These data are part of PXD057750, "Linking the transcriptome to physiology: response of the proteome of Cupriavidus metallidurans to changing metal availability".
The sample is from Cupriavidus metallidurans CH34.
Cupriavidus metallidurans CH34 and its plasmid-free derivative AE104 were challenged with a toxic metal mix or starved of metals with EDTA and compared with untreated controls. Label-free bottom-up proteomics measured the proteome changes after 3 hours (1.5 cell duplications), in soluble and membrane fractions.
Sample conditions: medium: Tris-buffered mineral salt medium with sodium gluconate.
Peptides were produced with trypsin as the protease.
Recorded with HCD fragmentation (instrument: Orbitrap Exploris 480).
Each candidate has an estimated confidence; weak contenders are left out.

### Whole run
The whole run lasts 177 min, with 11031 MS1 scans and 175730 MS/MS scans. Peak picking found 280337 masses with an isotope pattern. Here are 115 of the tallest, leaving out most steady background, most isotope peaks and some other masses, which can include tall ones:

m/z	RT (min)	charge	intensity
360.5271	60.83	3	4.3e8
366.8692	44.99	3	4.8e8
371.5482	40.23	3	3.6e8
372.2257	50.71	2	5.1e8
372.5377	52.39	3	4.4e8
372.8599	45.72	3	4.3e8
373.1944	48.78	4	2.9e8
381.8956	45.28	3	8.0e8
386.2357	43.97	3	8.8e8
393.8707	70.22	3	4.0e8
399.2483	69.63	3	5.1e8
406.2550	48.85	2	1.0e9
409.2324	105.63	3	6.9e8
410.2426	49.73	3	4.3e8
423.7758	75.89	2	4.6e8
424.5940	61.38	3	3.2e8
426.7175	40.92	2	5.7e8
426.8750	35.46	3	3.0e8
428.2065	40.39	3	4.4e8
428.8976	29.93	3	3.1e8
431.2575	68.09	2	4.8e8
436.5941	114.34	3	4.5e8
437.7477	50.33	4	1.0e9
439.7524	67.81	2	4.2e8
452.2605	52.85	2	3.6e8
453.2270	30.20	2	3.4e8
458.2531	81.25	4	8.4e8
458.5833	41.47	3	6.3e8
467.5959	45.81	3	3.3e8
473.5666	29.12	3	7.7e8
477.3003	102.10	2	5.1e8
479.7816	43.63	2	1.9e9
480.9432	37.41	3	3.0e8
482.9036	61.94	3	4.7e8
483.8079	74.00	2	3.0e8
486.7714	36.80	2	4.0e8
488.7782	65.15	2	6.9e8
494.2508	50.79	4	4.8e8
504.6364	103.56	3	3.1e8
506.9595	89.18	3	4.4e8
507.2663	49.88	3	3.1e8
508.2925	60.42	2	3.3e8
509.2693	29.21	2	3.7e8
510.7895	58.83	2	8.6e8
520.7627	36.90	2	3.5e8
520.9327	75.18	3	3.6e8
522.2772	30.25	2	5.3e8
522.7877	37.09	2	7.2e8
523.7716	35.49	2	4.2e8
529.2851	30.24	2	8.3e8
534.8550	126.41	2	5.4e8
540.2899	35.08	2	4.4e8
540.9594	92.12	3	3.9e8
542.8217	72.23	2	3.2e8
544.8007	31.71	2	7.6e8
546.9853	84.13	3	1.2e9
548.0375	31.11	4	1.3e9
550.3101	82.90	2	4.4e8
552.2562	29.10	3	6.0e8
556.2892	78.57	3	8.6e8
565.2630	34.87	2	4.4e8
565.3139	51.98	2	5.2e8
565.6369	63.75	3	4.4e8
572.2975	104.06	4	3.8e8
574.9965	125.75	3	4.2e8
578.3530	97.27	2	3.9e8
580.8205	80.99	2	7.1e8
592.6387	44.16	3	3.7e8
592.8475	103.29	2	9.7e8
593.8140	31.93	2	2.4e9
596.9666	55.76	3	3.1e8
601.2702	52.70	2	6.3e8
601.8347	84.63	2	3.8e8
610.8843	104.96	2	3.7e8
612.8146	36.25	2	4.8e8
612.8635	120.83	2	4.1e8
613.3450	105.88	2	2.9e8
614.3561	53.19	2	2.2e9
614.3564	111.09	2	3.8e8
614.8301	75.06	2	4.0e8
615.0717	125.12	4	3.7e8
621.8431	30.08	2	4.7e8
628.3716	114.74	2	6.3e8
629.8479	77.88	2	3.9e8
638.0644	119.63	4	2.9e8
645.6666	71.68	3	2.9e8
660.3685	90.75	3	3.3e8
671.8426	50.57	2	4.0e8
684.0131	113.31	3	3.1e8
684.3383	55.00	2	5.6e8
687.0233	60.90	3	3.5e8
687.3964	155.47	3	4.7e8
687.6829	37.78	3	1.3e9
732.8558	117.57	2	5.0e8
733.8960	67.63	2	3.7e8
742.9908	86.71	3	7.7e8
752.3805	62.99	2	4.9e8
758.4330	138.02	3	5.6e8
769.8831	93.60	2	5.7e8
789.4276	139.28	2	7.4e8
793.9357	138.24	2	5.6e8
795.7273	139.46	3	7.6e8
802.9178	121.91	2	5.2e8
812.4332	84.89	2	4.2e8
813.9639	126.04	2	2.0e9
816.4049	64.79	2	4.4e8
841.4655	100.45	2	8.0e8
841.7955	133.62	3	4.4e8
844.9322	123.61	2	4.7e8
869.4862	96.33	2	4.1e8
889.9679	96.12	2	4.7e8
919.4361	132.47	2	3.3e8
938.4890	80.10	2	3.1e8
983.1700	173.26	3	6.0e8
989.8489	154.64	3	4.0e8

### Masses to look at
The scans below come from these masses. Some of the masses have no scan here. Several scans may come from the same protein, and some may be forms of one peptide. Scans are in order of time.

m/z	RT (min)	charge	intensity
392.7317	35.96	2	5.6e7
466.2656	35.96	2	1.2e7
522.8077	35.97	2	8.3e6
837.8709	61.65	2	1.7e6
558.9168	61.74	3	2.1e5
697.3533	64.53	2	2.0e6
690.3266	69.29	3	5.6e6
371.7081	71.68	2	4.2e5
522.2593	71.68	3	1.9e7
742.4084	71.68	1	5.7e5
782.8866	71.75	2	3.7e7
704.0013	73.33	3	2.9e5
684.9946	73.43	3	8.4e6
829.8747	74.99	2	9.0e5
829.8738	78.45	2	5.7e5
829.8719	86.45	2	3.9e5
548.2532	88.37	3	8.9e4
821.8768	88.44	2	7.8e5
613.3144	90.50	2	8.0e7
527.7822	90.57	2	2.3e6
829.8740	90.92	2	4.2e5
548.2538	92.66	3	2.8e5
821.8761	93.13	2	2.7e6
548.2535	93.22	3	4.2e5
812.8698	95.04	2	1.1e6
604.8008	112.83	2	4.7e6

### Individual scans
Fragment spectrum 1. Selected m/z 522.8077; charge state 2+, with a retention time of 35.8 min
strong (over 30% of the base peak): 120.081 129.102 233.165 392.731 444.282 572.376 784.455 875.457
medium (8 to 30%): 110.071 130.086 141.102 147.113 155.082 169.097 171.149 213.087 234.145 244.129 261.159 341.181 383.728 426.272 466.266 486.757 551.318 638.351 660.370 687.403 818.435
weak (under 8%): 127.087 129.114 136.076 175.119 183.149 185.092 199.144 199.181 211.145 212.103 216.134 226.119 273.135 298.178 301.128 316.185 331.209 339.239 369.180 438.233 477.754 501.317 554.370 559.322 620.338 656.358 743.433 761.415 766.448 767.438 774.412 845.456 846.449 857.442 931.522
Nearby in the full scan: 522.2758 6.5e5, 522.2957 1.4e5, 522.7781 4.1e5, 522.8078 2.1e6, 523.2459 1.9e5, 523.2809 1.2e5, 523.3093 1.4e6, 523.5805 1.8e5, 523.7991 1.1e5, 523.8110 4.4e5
ID: IFPDKPISK (very high)
Annotated peaks: 147.113 is y1, 234.145 is y2, 444.282 is y4, 572.376 is y5, 687.403 is y6, 784.455 is y7, 392.731 is y7++, 931.522 is y8, 466.266 is y8++, 261.159 is b2, 129.102 is y1-H2O, 130.086 is y1-NH3, 216.134 is y2-H2O, 426.272 is y4-H2O, 554.370 is y5-H2O, 766.448 is y7-H2O, 383.728 is y7-H2O++, 341.181 is b6-NH3++, 233.165 is a2, 183.149 is internal PI-CO, 185.092 is internal PD-CO, 211.145 is internal PI, 213.087 is internal PD, 244.129 is internal DK, 298.178 is internal PIS, 339.239 is internal KPI, 438.233 is internal PDKP, 551.318 is internal PDKPI, 638.351 is internal PDKPIS, 120.081 is imm F

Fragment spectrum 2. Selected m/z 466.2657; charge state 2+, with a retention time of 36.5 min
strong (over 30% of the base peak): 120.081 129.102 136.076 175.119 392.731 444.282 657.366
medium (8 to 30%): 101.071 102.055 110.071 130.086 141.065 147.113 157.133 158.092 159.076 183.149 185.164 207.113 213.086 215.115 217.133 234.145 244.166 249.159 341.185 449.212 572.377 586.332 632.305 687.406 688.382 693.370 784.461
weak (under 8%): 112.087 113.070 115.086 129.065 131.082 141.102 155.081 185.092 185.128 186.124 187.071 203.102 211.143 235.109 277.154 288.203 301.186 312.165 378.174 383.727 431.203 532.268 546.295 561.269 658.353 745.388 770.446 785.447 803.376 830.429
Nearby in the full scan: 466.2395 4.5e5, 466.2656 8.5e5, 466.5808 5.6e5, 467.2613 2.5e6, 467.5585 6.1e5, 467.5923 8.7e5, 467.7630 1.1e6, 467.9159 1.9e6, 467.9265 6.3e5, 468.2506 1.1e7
Relative to scan 1, this peptide measures about 113.08 Da lighter. The two peak together, so the shorter may have broken off the longer in the ion source. Shared peaks include scan 1's y1, y2, y4, y5, y6, y7 and y7++.
ID: FPDKPISK (very high)
Annotated peaks: 147.113 is y1, 234.145 is y2, 444.282 is y4, 572.377 is y5, 687.406 is y6, 784.461 is y7, 392.731 is y7++, 129.102 is y1-H2O, 130.086 is y1-NH3, 383.727 is y7-H2O++, 341.185 is b6-NH3++, 217.133 is a2, 120.081 is imm F

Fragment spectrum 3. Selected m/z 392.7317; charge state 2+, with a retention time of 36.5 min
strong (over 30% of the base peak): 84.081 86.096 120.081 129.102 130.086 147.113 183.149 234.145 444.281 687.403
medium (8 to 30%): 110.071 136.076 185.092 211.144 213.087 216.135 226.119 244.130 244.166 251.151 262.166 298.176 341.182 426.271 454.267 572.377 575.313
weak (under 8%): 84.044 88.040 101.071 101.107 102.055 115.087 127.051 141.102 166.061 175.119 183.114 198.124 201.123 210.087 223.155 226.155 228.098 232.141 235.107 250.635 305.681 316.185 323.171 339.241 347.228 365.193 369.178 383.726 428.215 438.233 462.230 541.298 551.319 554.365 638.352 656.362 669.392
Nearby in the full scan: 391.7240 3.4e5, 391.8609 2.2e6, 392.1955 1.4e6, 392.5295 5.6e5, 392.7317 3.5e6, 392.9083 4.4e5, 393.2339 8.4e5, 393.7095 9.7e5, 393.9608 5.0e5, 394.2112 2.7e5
Relative to scan 2, this peptide measures about 147.07 Da lighter. The two peak together, so the shorter may have broken off the longer in the ion source. The peaks in common include that scan's y1, y2, y4, y5 and y6.
ID: PDKPISK (very high)
Annotated peaks: 147.113 is y1, 234.145 is y2, 347.228 is y3, 444.281 is y4, 572.377 is y5, 687.403 is y6, 213.087 is b2, 341.182 is b3, 438.233 is b4, 551.319 is b5, 638.352 is b6, 129.102 is y1-H2O, 130.086 is y1-NH3, 216.135 is y2-H2O, 426.271 is y4-H2O, 554.365 is y5-H2O, 669.392 is y6-H2O, 323.171 is b3-H2O, 185.092 is a2, 383.726 is prec-H2O++, 183.114 is internal IS-H2O, 183.149 is internal PI-CO, 201.123 is internal IS, 211.144 is internal PI, 226.155 is internal KP, 244.130 is internal DK, 298.176 is internal PIS, 339.241 is internal KPI, 454.267 is internal DKPI, 84.081 is imm K-NH3, 86.096 is imm L/I, 88.040 is imm D, 101.107 is imm K

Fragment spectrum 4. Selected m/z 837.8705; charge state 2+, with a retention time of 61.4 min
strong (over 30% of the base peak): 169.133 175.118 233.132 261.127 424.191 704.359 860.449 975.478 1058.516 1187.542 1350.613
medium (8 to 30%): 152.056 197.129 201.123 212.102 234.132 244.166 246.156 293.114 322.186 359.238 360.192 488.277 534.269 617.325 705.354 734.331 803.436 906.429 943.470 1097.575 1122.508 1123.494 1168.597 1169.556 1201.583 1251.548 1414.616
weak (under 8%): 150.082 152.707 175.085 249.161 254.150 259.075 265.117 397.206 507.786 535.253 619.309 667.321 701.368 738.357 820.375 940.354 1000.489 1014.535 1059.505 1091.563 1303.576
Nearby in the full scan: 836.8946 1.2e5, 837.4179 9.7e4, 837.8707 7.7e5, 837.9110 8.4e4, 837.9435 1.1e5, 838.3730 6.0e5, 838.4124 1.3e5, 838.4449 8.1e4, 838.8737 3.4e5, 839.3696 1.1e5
ID: M(ox)LYEM(ox)DGVSEELAR (very high)
Annotated peaks: 175.118 is y1, 246.156 is y2, 359.238 is y3, 488.277 is y4, 617.325 is y5, 704.359 is y6, 803.436 is y7, 860.449 is y8, 975.478 is y9, 1122.508 is y10, 1251.548 is y11, 1414.616 is y12, 261.127 is b2, 424.191 is b3, 1058.516 is y10-CH4SO, 1350.613 is y12-CH4SO, 197.129 is b2-CH4SO, 360.192 is b3-CH4SO, 233.132 is a2, 265.117 is internal YE-CO, 293.114 is internal YE

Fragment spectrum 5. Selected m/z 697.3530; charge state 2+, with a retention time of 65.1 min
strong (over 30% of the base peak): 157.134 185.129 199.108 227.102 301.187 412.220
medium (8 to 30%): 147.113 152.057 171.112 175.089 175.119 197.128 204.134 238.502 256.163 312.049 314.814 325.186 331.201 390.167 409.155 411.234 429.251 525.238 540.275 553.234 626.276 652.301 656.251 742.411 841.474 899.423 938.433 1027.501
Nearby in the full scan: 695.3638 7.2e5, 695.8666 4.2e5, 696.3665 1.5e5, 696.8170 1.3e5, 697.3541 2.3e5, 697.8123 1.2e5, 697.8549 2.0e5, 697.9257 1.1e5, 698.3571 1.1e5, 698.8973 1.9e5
ID: PEYYVAEIQPGK (very high)
Annotated peaks: 147.113 is y1, 204.134 is y2, 301.187 is y3, 429.251 is y4, 742.411 is y7, 841.474 is y8, 227.102 is b2, 390.167 is b3, 553.234 is b4, 652.301 is b5, 411.234 is y4-H2O, 412.220 is y4-NH3, 199.108 is a2, 525.238 is a4, 171.112 is internal VA

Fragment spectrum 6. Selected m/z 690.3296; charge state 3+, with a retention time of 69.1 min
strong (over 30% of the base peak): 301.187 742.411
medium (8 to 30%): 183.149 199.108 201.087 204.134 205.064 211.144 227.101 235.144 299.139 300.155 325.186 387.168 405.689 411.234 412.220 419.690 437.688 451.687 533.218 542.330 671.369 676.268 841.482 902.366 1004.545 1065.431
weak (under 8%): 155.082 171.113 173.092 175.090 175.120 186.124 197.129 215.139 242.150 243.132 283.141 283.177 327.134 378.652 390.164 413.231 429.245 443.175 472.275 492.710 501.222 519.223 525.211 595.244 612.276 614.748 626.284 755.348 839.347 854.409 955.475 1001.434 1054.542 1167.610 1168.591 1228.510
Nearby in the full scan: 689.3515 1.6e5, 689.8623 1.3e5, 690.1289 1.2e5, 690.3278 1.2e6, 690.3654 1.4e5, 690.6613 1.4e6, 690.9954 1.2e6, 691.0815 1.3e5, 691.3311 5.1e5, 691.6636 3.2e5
Compared with scan 5, this peptide measures about 675.28 Da heavier. Shared peaks include scan 5's y2, y3, y4, y7 and y8. Moved by the same mass: that scan's b2 to 902.366 (b9 here), b3 to 1065.431 (b10 here), b4 to 1228.510 (b11 here).
ID: M(ox)GN(deam)GKGNPEYYVAEIQPGK (moderate) / M(ox)GNGKGN(deam)PEYYVAEIQPGK (very low)
Same sequence; the site is what is uncertain.
Annotated peaks for the first candidate: 204.134 is y2, 301.187 is y3, 429.245 is y4, 542.330 is y5, 671.369 is y6, 742.411 is y7, 841.482 is y8, 1004.545 is y9, 1167.610 is y10, 205.064 is b2, 676.268 is b7, 387.168 is b8++, 902.366 is b9, 451.687 is b9++, 1065.431 is b10, 533.218 is b10++, 1228.510 is b11, 614.748 is b11++, 186.124 is y2-H2O, 283.177 is y3-H2O, 411.234 is y4-H2O, 412.220 is y4-NH3, 612.276 is b7-CH4SO, 378.652 is b8-NH3++, 443.175 is b9-NH3++, 1001.434 is b10-CH4SO, 155.082 is internal PG, 171.113 is internal VA, 173.092 is internal AE-CO, 199.108 is internal PE-CO, 201.087 is internal AE, 215.139 is internal EI-CO, 227.101 is internal PE, 242.150 is internal IQ, 243.132 is internal EI, 283.141 is internal QPG, 299.139 is internal YY-CO, 300.155 is internal VAE, 327.134 is internal YY, 390.164 is internal PEY

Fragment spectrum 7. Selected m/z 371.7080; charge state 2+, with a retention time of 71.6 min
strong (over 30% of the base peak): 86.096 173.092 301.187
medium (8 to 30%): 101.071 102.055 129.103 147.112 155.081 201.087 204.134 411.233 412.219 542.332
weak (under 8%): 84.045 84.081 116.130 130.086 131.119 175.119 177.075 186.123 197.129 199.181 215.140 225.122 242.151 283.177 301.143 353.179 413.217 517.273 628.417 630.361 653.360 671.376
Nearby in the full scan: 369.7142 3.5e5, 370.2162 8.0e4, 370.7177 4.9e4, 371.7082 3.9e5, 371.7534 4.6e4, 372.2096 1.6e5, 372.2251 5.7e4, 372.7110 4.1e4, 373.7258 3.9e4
Compared with scan 5, this peptide measures about 651.29 Da lighter. Recurring here: that scan's y1, y2 and y3.
ID: AEIQPGK (very high)
Annotated peaks: 147.112 is y1, 204.134 is y2, 301.187 is y3, 542.332 is y5, 671.376 is y6, 201.087 is b2, 129.103 is y1-H2O, 130.086 is y1-NH3, 186.123 is y2-H2O, 283.177 is y3-H2O, 411.233 is y4-H2O, 412.219 is y4-NH3, 653.360 is y6-H2O, 173.092 is a2, 155.081 is internal PG, 242.151 is internal IQ, 84.045 is imm E-H2O, 84.081 is imm K-NH3, 86.096 is imm L/I, 101.071 is imm Q, 102.055 is imm E

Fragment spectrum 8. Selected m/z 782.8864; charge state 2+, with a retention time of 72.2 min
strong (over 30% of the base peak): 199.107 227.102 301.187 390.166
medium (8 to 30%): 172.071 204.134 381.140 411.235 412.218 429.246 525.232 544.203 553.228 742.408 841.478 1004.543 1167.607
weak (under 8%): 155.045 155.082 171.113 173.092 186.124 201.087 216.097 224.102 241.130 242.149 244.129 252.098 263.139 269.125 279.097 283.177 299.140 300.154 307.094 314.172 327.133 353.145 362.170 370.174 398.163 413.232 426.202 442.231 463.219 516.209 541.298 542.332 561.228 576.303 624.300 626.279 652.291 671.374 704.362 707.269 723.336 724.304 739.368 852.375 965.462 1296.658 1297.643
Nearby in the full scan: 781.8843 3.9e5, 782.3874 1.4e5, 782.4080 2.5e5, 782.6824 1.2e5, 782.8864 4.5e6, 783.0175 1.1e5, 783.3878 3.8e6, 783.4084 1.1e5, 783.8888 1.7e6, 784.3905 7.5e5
Relative to scan 5, the neutral mass is about 171.07 Da heavier. The peaks in common include scan 5's y2, y3, y4, y7 and y8. Moved by the same mass: that scan's b2 to 398.163 (b4 here), b3 to 561.228 (b5 here).
ID: GNPEYYVAEIQPGK (very high)
Annotated peaks: 204.134 is y2, 301.187 is y3, 429.246 is y4, 542.332 is y5, 671.374 is y6, 742.408 is y7, 841.478 is y8, 1004.543 is y9, 1167.607 is y10, 1296.658 is y11, 172.071 is b2, 269.125 is b3, 398.163 is b4, 561.228 is b5, 186.124 is y2-H2O, 283.177 is y3-H2O, 411.235 is y4-H2O, 412.218 is y4-NH3, 155.045 is b2-NH3, 252.098 is b3-NH3, 381.140 is b4-NH3, 544.203 is b5-NH3, 707.269 is b6-NH3, 241.130 is a3, 370.174 is a4, 155.082 is internal PG, 171.113 is internal VA, 173.092 is internal AE-CO, 199.107 is internal PE-CO, 201.087 is internal AE, 227.102 is internal PE, 242.149 is internal IQ, 263.139 is internal YV, 299.140 is internal YY-CO, 300.154 is internal VAE, 314.172 is internal AEI, 327.133 is internal YY, 390.166 is internal PEY, 426.202 is internal YYV, 442.231 is internal AEIQ, 463.219 is internal YVAE, 553.228 is internal PEYY, 723.336 is internal PEYYVA

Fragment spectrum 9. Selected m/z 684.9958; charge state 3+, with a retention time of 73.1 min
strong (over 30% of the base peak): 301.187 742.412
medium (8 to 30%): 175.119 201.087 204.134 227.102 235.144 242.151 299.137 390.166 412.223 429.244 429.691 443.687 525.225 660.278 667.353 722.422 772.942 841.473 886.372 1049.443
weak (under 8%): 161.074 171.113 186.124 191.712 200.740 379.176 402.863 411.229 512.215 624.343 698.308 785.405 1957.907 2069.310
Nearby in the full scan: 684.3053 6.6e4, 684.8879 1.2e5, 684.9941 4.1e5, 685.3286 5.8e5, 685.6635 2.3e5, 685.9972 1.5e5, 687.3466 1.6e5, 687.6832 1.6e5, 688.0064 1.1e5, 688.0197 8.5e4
Compared with scan 8, this peptide measures about 488.21 Da heavier. The peaks in common include that scan's y2, y3, y4, y7 and y8. Shifted by that mass: scan 8's b2 to 660.278 (b7 here), b4 to 886.372 (b9 here), b5 to 1049.443 (b10 here).
ID: MGN(deam)GKGNPEYYVAEIQPGK (moderate) / MGNGKGN(deam)PEYYVAEIQPGK (very low)
Same sequence; the site is what is uncertain.
Annotated peaks for the first candidate: 204.134 is y2, 301.187 is y3, 429.244 is y4, 742.412 is y7, 841.473 is y8, 660.278 is b7, 379.176 is b8++, 886.372 is b9, 443.687 is b9++, 1049.443 is b10, 525.225 is b10++, 186.124 is y2-H2O, 412.223 is y4-NH3, 161.074 is a2, 171.113 is internal VA, 201.087 is internal AE, 227.102 is internal PE, 242.151 is internal IQ, 390.166 is internal PEY

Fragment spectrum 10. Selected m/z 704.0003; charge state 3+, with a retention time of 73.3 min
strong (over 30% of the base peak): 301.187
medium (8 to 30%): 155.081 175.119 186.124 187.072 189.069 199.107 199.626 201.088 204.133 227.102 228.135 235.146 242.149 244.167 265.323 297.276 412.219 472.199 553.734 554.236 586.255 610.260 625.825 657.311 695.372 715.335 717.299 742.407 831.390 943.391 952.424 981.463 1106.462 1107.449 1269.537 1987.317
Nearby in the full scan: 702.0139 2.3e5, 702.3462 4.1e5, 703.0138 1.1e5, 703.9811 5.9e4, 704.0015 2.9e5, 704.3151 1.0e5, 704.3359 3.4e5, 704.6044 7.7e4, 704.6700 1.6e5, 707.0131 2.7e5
ID: MGNGK(cm)GNPEYYVAEIQPGK (very low)
Annotated peaks: 204.133 is y2, 301.187 is y3, 742.407 is y7, 189.069 is b2, 717.299 is b7, 943.391 is b9, 472.199 is b9++, 1106.462 is b10, 553.734 is b10++, 1269.537 is b11, 186.124 is y2-H2O, 412.219 is y4-NH3, 981.463 is y18-NH3++, 155.081 is internal PG, 199.107 is internal PE-CO, 201.088 is internal AE, 227.102 is internal PE, 242.149 is internal IQ, 554.236 is b10++ M+1

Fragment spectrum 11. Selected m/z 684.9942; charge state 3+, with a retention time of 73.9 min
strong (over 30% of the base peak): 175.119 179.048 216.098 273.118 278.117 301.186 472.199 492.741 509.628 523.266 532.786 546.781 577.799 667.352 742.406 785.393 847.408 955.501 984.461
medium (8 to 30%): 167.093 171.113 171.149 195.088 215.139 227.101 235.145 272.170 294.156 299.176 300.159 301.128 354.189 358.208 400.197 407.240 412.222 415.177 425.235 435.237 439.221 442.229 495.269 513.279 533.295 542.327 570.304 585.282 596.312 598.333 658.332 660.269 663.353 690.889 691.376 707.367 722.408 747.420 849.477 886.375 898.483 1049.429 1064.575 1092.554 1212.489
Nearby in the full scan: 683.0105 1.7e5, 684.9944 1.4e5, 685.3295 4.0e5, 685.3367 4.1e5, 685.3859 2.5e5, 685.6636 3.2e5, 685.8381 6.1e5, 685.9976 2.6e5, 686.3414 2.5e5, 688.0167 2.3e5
Against scan 8, the neutral mass is about 488.20 Da heavier. Shared peaks include that scan's y3, y5 and y7. Moved by the same mass: scan 8's b2 to 660.269 (b7 here), b4 to 886.375 (b9 here), b5 to 1049.429 (b10 here).
ID: MGN(deam)GKGNPEYYVAEIQPGK (moderate) / MGNGKGN(deam)PEYYVAEIQPGK (very low)
Same sequence; the site is what is uncertain.
Annotated peaks for the first candidate: 301.186 is y3, 542.327 is y5, 742.406 is y7, 660.269 is b7, 886.375 is b9, 1049.429 is b10, 1212.489 is b11, 412.222 is y4-NH3

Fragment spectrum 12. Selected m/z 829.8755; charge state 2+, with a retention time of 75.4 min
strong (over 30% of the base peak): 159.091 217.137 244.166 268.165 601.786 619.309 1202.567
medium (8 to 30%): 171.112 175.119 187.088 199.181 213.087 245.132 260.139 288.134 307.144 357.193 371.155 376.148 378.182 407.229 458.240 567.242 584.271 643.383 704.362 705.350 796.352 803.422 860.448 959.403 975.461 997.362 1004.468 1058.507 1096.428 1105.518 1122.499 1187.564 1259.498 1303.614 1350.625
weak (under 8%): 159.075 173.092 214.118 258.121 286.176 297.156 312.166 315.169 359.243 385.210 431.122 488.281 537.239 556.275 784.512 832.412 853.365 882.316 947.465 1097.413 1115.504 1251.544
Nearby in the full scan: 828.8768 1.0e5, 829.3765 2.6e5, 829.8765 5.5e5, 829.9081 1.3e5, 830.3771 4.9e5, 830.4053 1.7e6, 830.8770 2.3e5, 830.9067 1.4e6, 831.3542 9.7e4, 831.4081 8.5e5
Relative to scan 4, the neutral mass is about 15.99 Da lighter. Shared peaks include scan 4's y3, y4, y6, y7, y8, y9, y10 and y11. Moved by the same mass: scan 4's b2 to 245.132.
ID: MLYEM(ox)DGVSEELAR (very high)
Annotated peaks: 175.119 is y1, 359.243 is y3, 488.281 is y4, 704.362 is y6, 803.422 is y7, 860.448 is y8, 975.461 is y9, 1122.499 is y10, 1251.544 is y11, 245.132 is b2, 537.239 is b4, 1058.507 is y10-CH4SO, 1350.625 is y12-CH4SO, 217.137 is a2

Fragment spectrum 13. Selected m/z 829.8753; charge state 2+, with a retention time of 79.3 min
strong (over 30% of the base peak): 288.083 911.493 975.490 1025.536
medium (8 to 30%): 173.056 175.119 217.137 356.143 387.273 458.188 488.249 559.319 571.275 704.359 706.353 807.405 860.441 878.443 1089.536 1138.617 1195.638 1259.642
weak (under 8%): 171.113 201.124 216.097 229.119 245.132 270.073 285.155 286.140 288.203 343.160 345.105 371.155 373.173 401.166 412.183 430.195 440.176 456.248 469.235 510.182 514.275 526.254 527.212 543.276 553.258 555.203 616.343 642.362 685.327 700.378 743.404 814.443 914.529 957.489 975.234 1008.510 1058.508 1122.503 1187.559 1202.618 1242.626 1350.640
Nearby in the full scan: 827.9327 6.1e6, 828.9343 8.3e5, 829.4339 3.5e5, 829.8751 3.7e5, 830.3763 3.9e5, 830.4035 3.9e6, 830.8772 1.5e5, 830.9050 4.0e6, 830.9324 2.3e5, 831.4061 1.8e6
The same precursor as scan 12, but 4 min later. Recurring here: scan 12's b2, y1, y6, y8 and y10.
ID: MLYEM(ox)DGVSEELAR (high)
Annotated peaks: 175.119 is y1, 704.359 is y6, 860.441 is y8, 975.490 is y9, 488.249 is y9++, 1122.503 is y10, 245.132 is b2, 1058.508 is y10-CH4SO, 1187.559 is y11-CH4SO, 217.137 is a2, 373.173 is internal GVSE
Looks chimeric with: DGDLGLNPATM(ox)GDVIR (2+), giving 173.056 is b2, 288.083 is b3, 288.203 is y2, 387.273 is y3, 401.166 is b4, 458.188 is b5, 559.319 is y5, 571.275 is b6, 706.353 is y6, 807.405 is y7, 878.443 is y8, 1089.536 is y10, 1202.618 is y11, 1259.642 is y12

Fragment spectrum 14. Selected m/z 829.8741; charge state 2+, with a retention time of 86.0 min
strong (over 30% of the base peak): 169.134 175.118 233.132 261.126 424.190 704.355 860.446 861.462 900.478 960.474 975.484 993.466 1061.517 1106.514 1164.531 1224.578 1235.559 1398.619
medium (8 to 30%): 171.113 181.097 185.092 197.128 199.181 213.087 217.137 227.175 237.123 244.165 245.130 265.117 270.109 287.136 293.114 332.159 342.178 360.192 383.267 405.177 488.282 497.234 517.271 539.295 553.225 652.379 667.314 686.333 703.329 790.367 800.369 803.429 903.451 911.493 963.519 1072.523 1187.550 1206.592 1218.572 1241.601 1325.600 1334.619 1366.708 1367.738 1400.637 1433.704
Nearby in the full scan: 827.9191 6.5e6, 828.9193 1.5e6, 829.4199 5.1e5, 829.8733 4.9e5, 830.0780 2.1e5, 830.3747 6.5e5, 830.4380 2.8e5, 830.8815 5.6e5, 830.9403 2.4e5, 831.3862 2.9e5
Same precursor as scan 13, but 7 min later. A modification may sit on another residue here, which would move the fragments between the two sites. Shared peaks include scan 13's y1, y6 and y8.
ID: M(ox)LYEMDGVSEELAR (very high)
Annotated peaks: 175.118 is y1, 488.282 is y4, 704.355 is y6, 803.429 is y7, 860.446 is y8, 1106.514 is y10, 1235.559 is y11, 1398.619 is y12, 261.126 is b2, 424.190 is b3, 197.128 is b2-CH4SO, 360.192 is b3-CH4SO, 233.132 is a2
Looks chimeric with: GIRPDIPVDQNPDGDPDDALITR (3+), giving 171.113 is b2, 539.295 is b5, 652.379 is b6, 900.478 is y8, 963.519 is b9, 1072.523 is y10, 1187.550 is y11

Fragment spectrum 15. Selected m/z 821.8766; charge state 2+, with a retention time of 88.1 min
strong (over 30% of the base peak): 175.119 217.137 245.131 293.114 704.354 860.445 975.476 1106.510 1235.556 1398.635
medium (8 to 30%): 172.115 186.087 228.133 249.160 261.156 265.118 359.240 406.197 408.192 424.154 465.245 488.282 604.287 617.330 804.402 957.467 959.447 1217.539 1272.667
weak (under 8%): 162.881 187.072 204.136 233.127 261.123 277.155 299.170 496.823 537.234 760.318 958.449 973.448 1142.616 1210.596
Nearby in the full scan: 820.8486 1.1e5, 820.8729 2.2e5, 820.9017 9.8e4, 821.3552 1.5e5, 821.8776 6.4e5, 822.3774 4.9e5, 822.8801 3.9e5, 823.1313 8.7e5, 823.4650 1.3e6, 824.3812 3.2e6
Relative to scan 14, this peptide measures about 15.99 Da lighter. Shared peaks include scan 14's y1, y4, y6, y8, y10, y11 and y12. Shifted by that mass: scan 14's b2 to 245.131, b3 to 408.192.
ID: MLYEMDGVSEELAR (very high)
Annotated peaks: 175.119 is y1, 359.240 is y3, 488.282 is y4, 617.330 is y5, 704.354 is y6, 860.445 is y8, 975.476 is y9, 1106.510 is y10, 1235.556 is y11, 1398.635 is y12, 245.131 is b2, 408.192 is b3, 537.234 is b4, 957.467 is y9-H2O, 958.449 is y9-NH3, 1217.539 is y11-H2O, 217.137 is a2, 249.160 is internal LY-CO, 265.118 is internal YE-CO, 277.155 is internal LY, 293.114 is internal YE, 406.197 is internal LYE, 424.154 is internal YEM, 959.447 is y9-NH3 M+1

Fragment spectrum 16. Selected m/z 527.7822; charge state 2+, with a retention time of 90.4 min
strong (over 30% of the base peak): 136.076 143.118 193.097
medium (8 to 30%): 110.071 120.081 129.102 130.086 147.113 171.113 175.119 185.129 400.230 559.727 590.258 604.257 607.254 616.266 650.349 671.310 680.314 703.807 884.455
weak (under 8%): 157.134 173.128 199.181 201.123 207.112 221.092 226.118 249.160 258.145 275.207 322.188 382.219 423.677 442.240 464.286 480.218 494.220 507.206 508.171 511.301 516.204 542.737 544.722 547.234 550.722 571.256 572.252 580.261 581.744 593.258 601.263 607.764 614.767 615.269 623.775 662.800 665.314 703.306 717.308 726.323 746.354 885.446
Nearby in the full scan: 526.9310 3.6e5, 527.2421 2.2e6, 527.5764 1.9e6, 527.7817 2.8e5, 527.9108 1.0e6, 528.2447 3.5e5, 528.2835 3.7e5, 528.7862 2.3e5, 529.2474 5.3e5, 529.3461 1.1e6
ID: AVSFGEFGLK (moderate)
Annotated peaks: 147.113 is y1, 464.286 is y4, 650.349 is y6, 884.455 is y8, 171.113 is b2, 258.145 is b3, 129.102 is y1-H2O, 130.086 is y1-NH3, 143.118 is a2, 120.081 is imm F

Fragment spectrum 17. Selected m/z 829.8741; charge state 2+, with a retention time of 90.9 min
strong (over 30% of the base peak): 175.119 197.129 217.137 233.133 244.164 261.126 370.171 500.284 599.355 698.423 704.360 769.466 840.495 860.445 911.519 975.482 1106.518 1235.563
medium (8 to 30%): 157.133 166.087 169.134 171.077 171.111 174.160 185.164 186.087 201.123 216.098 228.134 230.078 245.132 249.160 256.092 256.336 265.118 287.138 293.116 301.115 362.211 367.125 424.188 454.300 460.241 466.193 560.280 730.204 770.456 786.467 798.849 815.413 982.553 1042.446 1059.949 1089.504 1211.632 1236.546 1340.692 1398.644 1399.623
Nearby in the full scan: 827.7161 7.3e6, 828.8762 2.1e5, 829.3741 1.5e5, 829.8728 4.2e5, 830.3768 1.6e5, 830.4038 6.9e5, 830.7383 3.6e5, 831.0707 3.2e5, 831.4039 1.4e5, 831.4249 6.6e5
The same precursor as scan 14, but 5 min later. Recurring here: that scan's b2, b3, y1, y6, y8, y10, y11 and y12.
ID: M(ox)LYEMDGVSEELAR (very high)
Annotated peaks: 175.119 is y1, 704.360 is y6, 860.445 is y8, 975.482 is y9, 1106.518 is y10, 1235.563 is y11, 1398.644 is y12, 261.126 is b2, 424.188 is b3, 1089.504 is y10-NH3, 197.129 is b2-CH4SO, 233.133 is a2

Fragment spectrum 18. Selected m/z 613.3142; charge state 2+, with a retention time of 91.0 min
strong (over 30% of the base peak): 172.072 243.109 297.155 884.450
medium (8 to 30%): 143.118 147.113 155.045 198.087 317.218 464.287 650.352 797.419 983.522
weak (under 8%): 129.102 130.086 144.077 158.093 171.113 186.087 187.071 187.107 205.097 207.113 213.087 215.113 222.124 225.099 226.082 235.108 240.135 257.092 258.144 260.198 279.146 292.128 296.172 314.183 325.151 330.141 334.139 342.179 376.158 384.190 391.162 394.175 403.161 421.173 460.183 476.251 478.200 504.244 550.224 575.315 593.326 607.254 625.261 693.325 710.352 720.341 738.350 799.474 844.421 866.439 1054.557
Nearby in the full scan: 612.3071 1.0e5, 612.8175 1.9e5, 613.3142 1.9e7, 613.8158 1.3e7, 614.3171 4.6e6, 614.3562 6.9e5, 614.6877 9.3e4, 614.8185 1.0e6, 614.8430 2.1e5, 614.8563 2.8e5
ID: GNAVSFGEFGLK (very high)
Annotated peaks: 147.113 is y1, 260.198 is y2, 317.218 is y3, 464.287 is y4, 593.326 is y5, 650.352 is y6, 797.419 is y7, 884.450 is y8, 983.522 is y9, 1054.557 is y10, 172.072 is b2, 243.109 is b3, 342.179 is b4, 129.102 is y1-H2O, 130.086 is y1-NH3, 575.315 is y5-H2O, 866.439 is y8-H2O, 155.045 is b2-NH3, 225.099 is b3-H2O, 226.082 is b3-NH3, 325.151 is b4-NH3, 144.077 is a2, 215.113 is a3, 314.183 is a4, 143.118 is internal AV-CO, 158.093 is internal NA-CO, 171.113 is internal AV, 186.087 is internal NA, 187.071 is internal GE, 187.107 is internal VS, 205.097 is internal FG, 207.113 is internal SF-CO, 235.108 is internal SF, 240.135 is internal AVS-H2O, 258.144 is internal AVS, 292.128 is internal SFG, 334.139 is internal FGE, 391.162 is internal GEFG, 421.173 is internal SFGE

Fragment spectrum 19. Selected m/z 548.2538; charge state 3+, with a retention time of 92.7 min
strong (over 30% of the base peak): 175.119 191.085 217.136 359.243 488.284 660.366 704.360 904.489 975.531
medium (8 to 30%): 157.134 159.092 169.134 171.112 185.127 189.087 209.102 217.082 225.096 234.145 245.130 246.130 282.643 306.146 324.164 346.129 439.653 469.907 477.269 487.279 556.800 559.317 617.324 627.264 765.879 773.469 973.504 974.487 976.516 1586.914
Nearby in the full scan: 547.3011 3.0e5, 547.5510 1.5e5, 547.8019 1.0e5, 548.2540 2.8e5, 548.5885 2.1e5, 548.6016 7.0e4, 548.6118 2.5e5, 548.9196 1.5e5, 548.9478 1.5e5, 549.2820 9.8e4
The same neutral mass as scan 15, at another charge, but 5 min later. Shared peaks include scan 15's b2, y1, y3, y4, y5 and y6.
ID: MLYEMDGVSEELAR (high)
Annotated peaks: 175.119 is y1, 359.243 is y3, 488.284 is y4, 617.324 is y5, 704.360 is y6, 245.130 is b2, 217.136 is a2

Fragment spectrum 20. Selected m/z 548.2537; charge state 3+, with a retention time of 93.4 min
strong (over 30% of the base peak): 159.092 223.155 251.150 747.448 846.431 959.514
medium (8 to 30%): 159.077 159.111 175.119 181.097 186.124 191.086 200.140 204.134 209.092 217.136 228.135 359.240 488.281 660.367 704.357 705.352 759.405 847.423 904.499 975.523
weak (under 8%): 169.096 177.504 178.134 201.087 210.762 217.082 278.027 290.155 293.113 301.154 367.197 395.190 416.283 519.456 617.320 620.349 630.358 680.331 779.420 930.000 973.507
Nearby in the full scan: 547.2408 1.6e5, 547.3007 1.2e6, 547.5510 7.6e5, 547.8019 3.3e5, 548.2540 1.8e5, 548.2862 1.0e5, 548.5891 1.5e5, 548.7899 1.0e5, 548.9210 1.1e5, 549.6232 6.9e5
The same precursor as scan 19. The peaks in common include scan 19's y1, y3, y4, y5 and y6.
ID: MLYEMDGVSEELAR (high)
Annotated peaks: 175.119 is y1, 359.240 is y3, 488.281 is y4, 617.320 is y5, 704.357 is y6, 217.136 is a2

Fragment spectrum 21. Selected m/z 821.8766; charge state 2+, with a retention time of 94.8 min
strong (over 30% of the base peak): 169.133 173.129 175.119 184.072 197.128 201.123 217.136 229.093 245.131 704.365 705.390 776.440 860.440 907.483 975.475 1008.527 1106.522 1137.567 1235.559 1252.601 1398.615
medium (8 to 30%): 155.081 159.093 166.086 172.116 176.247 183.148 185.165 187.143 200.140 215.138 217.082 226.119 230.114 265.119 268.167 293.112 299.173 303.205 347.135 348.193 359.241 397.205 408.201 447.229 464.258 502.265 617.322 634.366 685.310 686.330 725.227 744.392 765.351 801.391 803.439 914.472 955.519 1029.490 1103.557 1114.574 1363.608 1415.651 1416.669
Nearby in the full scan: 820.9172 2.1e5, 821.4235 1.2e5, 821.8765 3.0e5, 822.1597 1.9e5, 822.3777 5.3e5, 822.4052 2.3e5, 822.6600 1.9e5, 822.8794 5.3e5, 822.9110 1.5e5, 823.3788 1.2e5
Same precursor as scan 15, but 7 min later. Shared peaks include scan 15's y3, y5, y6, y8, y9, y10, y11 and y12.
ID: MLYEMDGVSEELAR (very high)
Annotated peaks: 175.119 is y1, 359.241 is y3, 617.322 is y5, 704.365 is y6, 803.439 is y7, 860.440 is y8, 975.475 is y9, 1106.522 is y10, 1235.559 is y11, 1398.615 is y12, 245.131 is b2, 408.201 is b3, 217.136 is a2

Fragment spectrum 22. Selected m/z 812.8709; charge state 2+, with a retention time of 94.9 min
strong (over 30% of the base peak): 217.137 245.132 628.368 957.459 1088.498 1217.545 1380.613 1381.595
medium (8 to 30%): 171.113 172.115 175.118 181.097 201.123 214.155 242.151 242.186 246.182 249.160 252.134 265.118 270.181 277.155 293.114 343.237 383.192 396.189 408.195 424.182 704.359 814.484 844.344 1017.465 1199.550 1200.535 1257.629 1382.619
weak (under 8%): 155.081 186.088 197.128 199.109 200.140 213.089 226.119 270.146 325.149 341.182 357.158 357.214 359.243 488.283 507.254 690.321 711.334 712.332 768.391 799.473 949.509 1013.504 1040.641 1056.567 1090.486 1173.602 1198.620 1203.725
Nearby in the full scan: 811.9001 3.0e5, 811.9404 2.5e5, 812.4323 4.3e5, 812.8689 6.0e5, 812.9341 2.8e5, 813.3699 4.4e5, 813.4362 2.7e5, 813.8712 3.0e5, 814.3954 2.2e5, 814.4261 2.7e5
Relative to scan 15, this peptide measures about 18.01 Da lighter. The peaks in common include that scan's b2, b3, y1, y3, y4 and y6. Shifted by that mass: scan 15's y9 to 957.459, y10 to 1088.498, y11 to 1217.545, y12 to 1380.613.
ID: MLYEMD(-h2o)GVSEELAR (high)
Annotated peaks: 175.118 is y1, 359.243 is y3, 488.283 is y4, 704.359 is y6, 957.459 is y9, 1088.498 is y10, 1217.545 is y11, 1380.613 is y12, 245.132 is b2, 408.195 is b3, 1199.550 is y11-H2O, 1200.535 is y11-NH3, 217.137 is a2, 249.160 is internal LY-CO, 265.118 is internal YE-CO, 277.155 is internal LY, 293.114 is internal YE

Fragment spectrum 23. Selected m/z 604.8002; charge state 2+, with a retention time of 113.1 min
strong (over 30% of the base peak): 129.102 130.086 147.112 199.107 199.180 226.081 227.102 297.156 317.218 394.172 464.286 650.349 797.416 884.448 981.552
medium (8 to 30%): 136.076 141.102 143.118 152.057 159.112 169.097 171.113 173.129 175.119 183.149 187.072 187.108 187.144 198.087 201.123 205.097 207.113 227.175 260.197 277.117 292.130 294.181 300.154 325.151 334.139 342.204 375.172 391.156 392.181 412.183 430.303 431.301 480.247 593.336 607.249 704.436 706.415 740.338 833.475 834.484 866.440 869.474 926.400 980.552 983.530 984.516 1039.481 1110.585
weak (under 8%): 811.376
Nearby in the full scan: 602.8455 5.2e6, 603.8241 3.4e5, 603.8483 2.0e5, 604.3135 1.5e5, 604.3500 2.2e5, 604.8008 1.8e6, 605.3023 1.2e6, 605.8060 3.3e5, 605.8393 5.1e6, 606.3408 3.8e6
Relative to scan 18, the neutral mass is about 17.03 Da lighter. Recurring here: scan 18's y2, y3, y4, y5, y6, y7, y8 and y9. Shifted by that mass: that scan's b3 to 226.081, b4 to 325.151.
ID: GN(-nh3)AVSFGEFGLK (moderate)
Annotated peaks: 147.112 is y1, 260.197 is y2, 317.218 is y3, 464.286 is y4, 593.336 is y5, 650.349 is y6, 797.416 is y7, 884.448 is y8, 983.530 is y9, 226.081 is b3, 325.151 is b4, 412.183 is b5, 129.102 is y1-H2O, 130.086 is y1-NH3, 866.440 is y8-H2O, 394.172 is b5-H2O, 198.087 is a3, 297.156 is a4, 292.130 is internal SFG, 334.139 is internal FGE

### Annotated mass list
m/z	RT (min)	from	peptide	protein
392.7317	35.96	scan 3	PDKPISK	rplP
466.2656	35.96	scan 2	FPDKPISK	rplP
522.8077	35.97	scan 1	IFPDKPISK	rplP
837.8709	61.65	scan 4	M(ox)LYEM(ox)DGVSEELAR	rplP
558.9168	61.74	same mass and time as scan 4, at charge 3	M(ox)LYEM(ox)DGVSEELAR	rplP
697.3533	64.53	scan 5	PEYYVAEIQPGK	rplP
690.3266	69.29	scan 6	M(ox)GN(deam)GKGNPEYYVAEIQPGK (site uncertain)	rplP
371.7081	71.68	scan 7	AEIQPGK	rplP
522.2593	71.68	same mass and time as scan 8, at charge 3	GNPEYYVAEIQPGK	rplP
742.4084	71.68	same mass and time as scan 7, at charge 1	AEIQPGK	rplP
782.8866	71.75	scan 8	GNPEYYVAEIQPGK	rplP
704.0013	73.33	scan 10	MGNGK(cm)GNPEYYVAEIQPGK (only a guess)	rplP, if the peptide is right
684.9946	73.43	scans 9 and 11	MGN(deam)GKGNPEYYVAEIQPGK (site uncertain)	rplP
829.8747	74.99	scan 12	MLYEM(ox)DGVSEELAR	rplP
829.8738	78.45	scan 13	MLYEM(ox)DGVSEELAR	rplP
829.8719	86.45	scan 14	M(ox)LYEMDGVSEELAR	rplP
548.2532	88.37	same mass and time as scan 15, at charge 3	MLYEMDGVSEELAR	rplP
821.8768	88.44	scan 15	MLYEMDGVSEELAR	rplP
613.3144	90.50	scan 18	GNAVSFGEFGLK	rplP
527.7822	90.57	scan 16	AVSFGEFGLK (uncertain)	rplP, if the peptide is right
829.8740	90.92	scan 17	M(ox)LYEMDGVSEELAR	rplP
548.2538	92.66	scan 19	MLYEMDGVSEELAR	rplP
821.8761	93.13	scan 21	MLYEMDGVSEELAR	rplP
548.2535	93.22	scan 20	MLYEMDGVSEELAR	rplP
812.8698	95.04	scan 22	MLYEMD(-h2o)GVSEELAR	rplP
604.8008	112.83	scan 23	GN(-nh3)AVSFGEFGLK (uncertain)	rplP, if the peptide is right

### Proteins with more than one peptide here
- Scans 1, 2, 3, 4, 5, 6, 7, 8, 9, 11, 12, 13, 14, 15, 17, 18, 19, 20, 21 and 22: 9 peptides of Large ribosomal subunit protein uL16 (rplP, Q1LI44). These scans cover residues 24-35, 68-76 and 83-115 of its 138 residues. Scans 10, 16 and 23 may belong here too.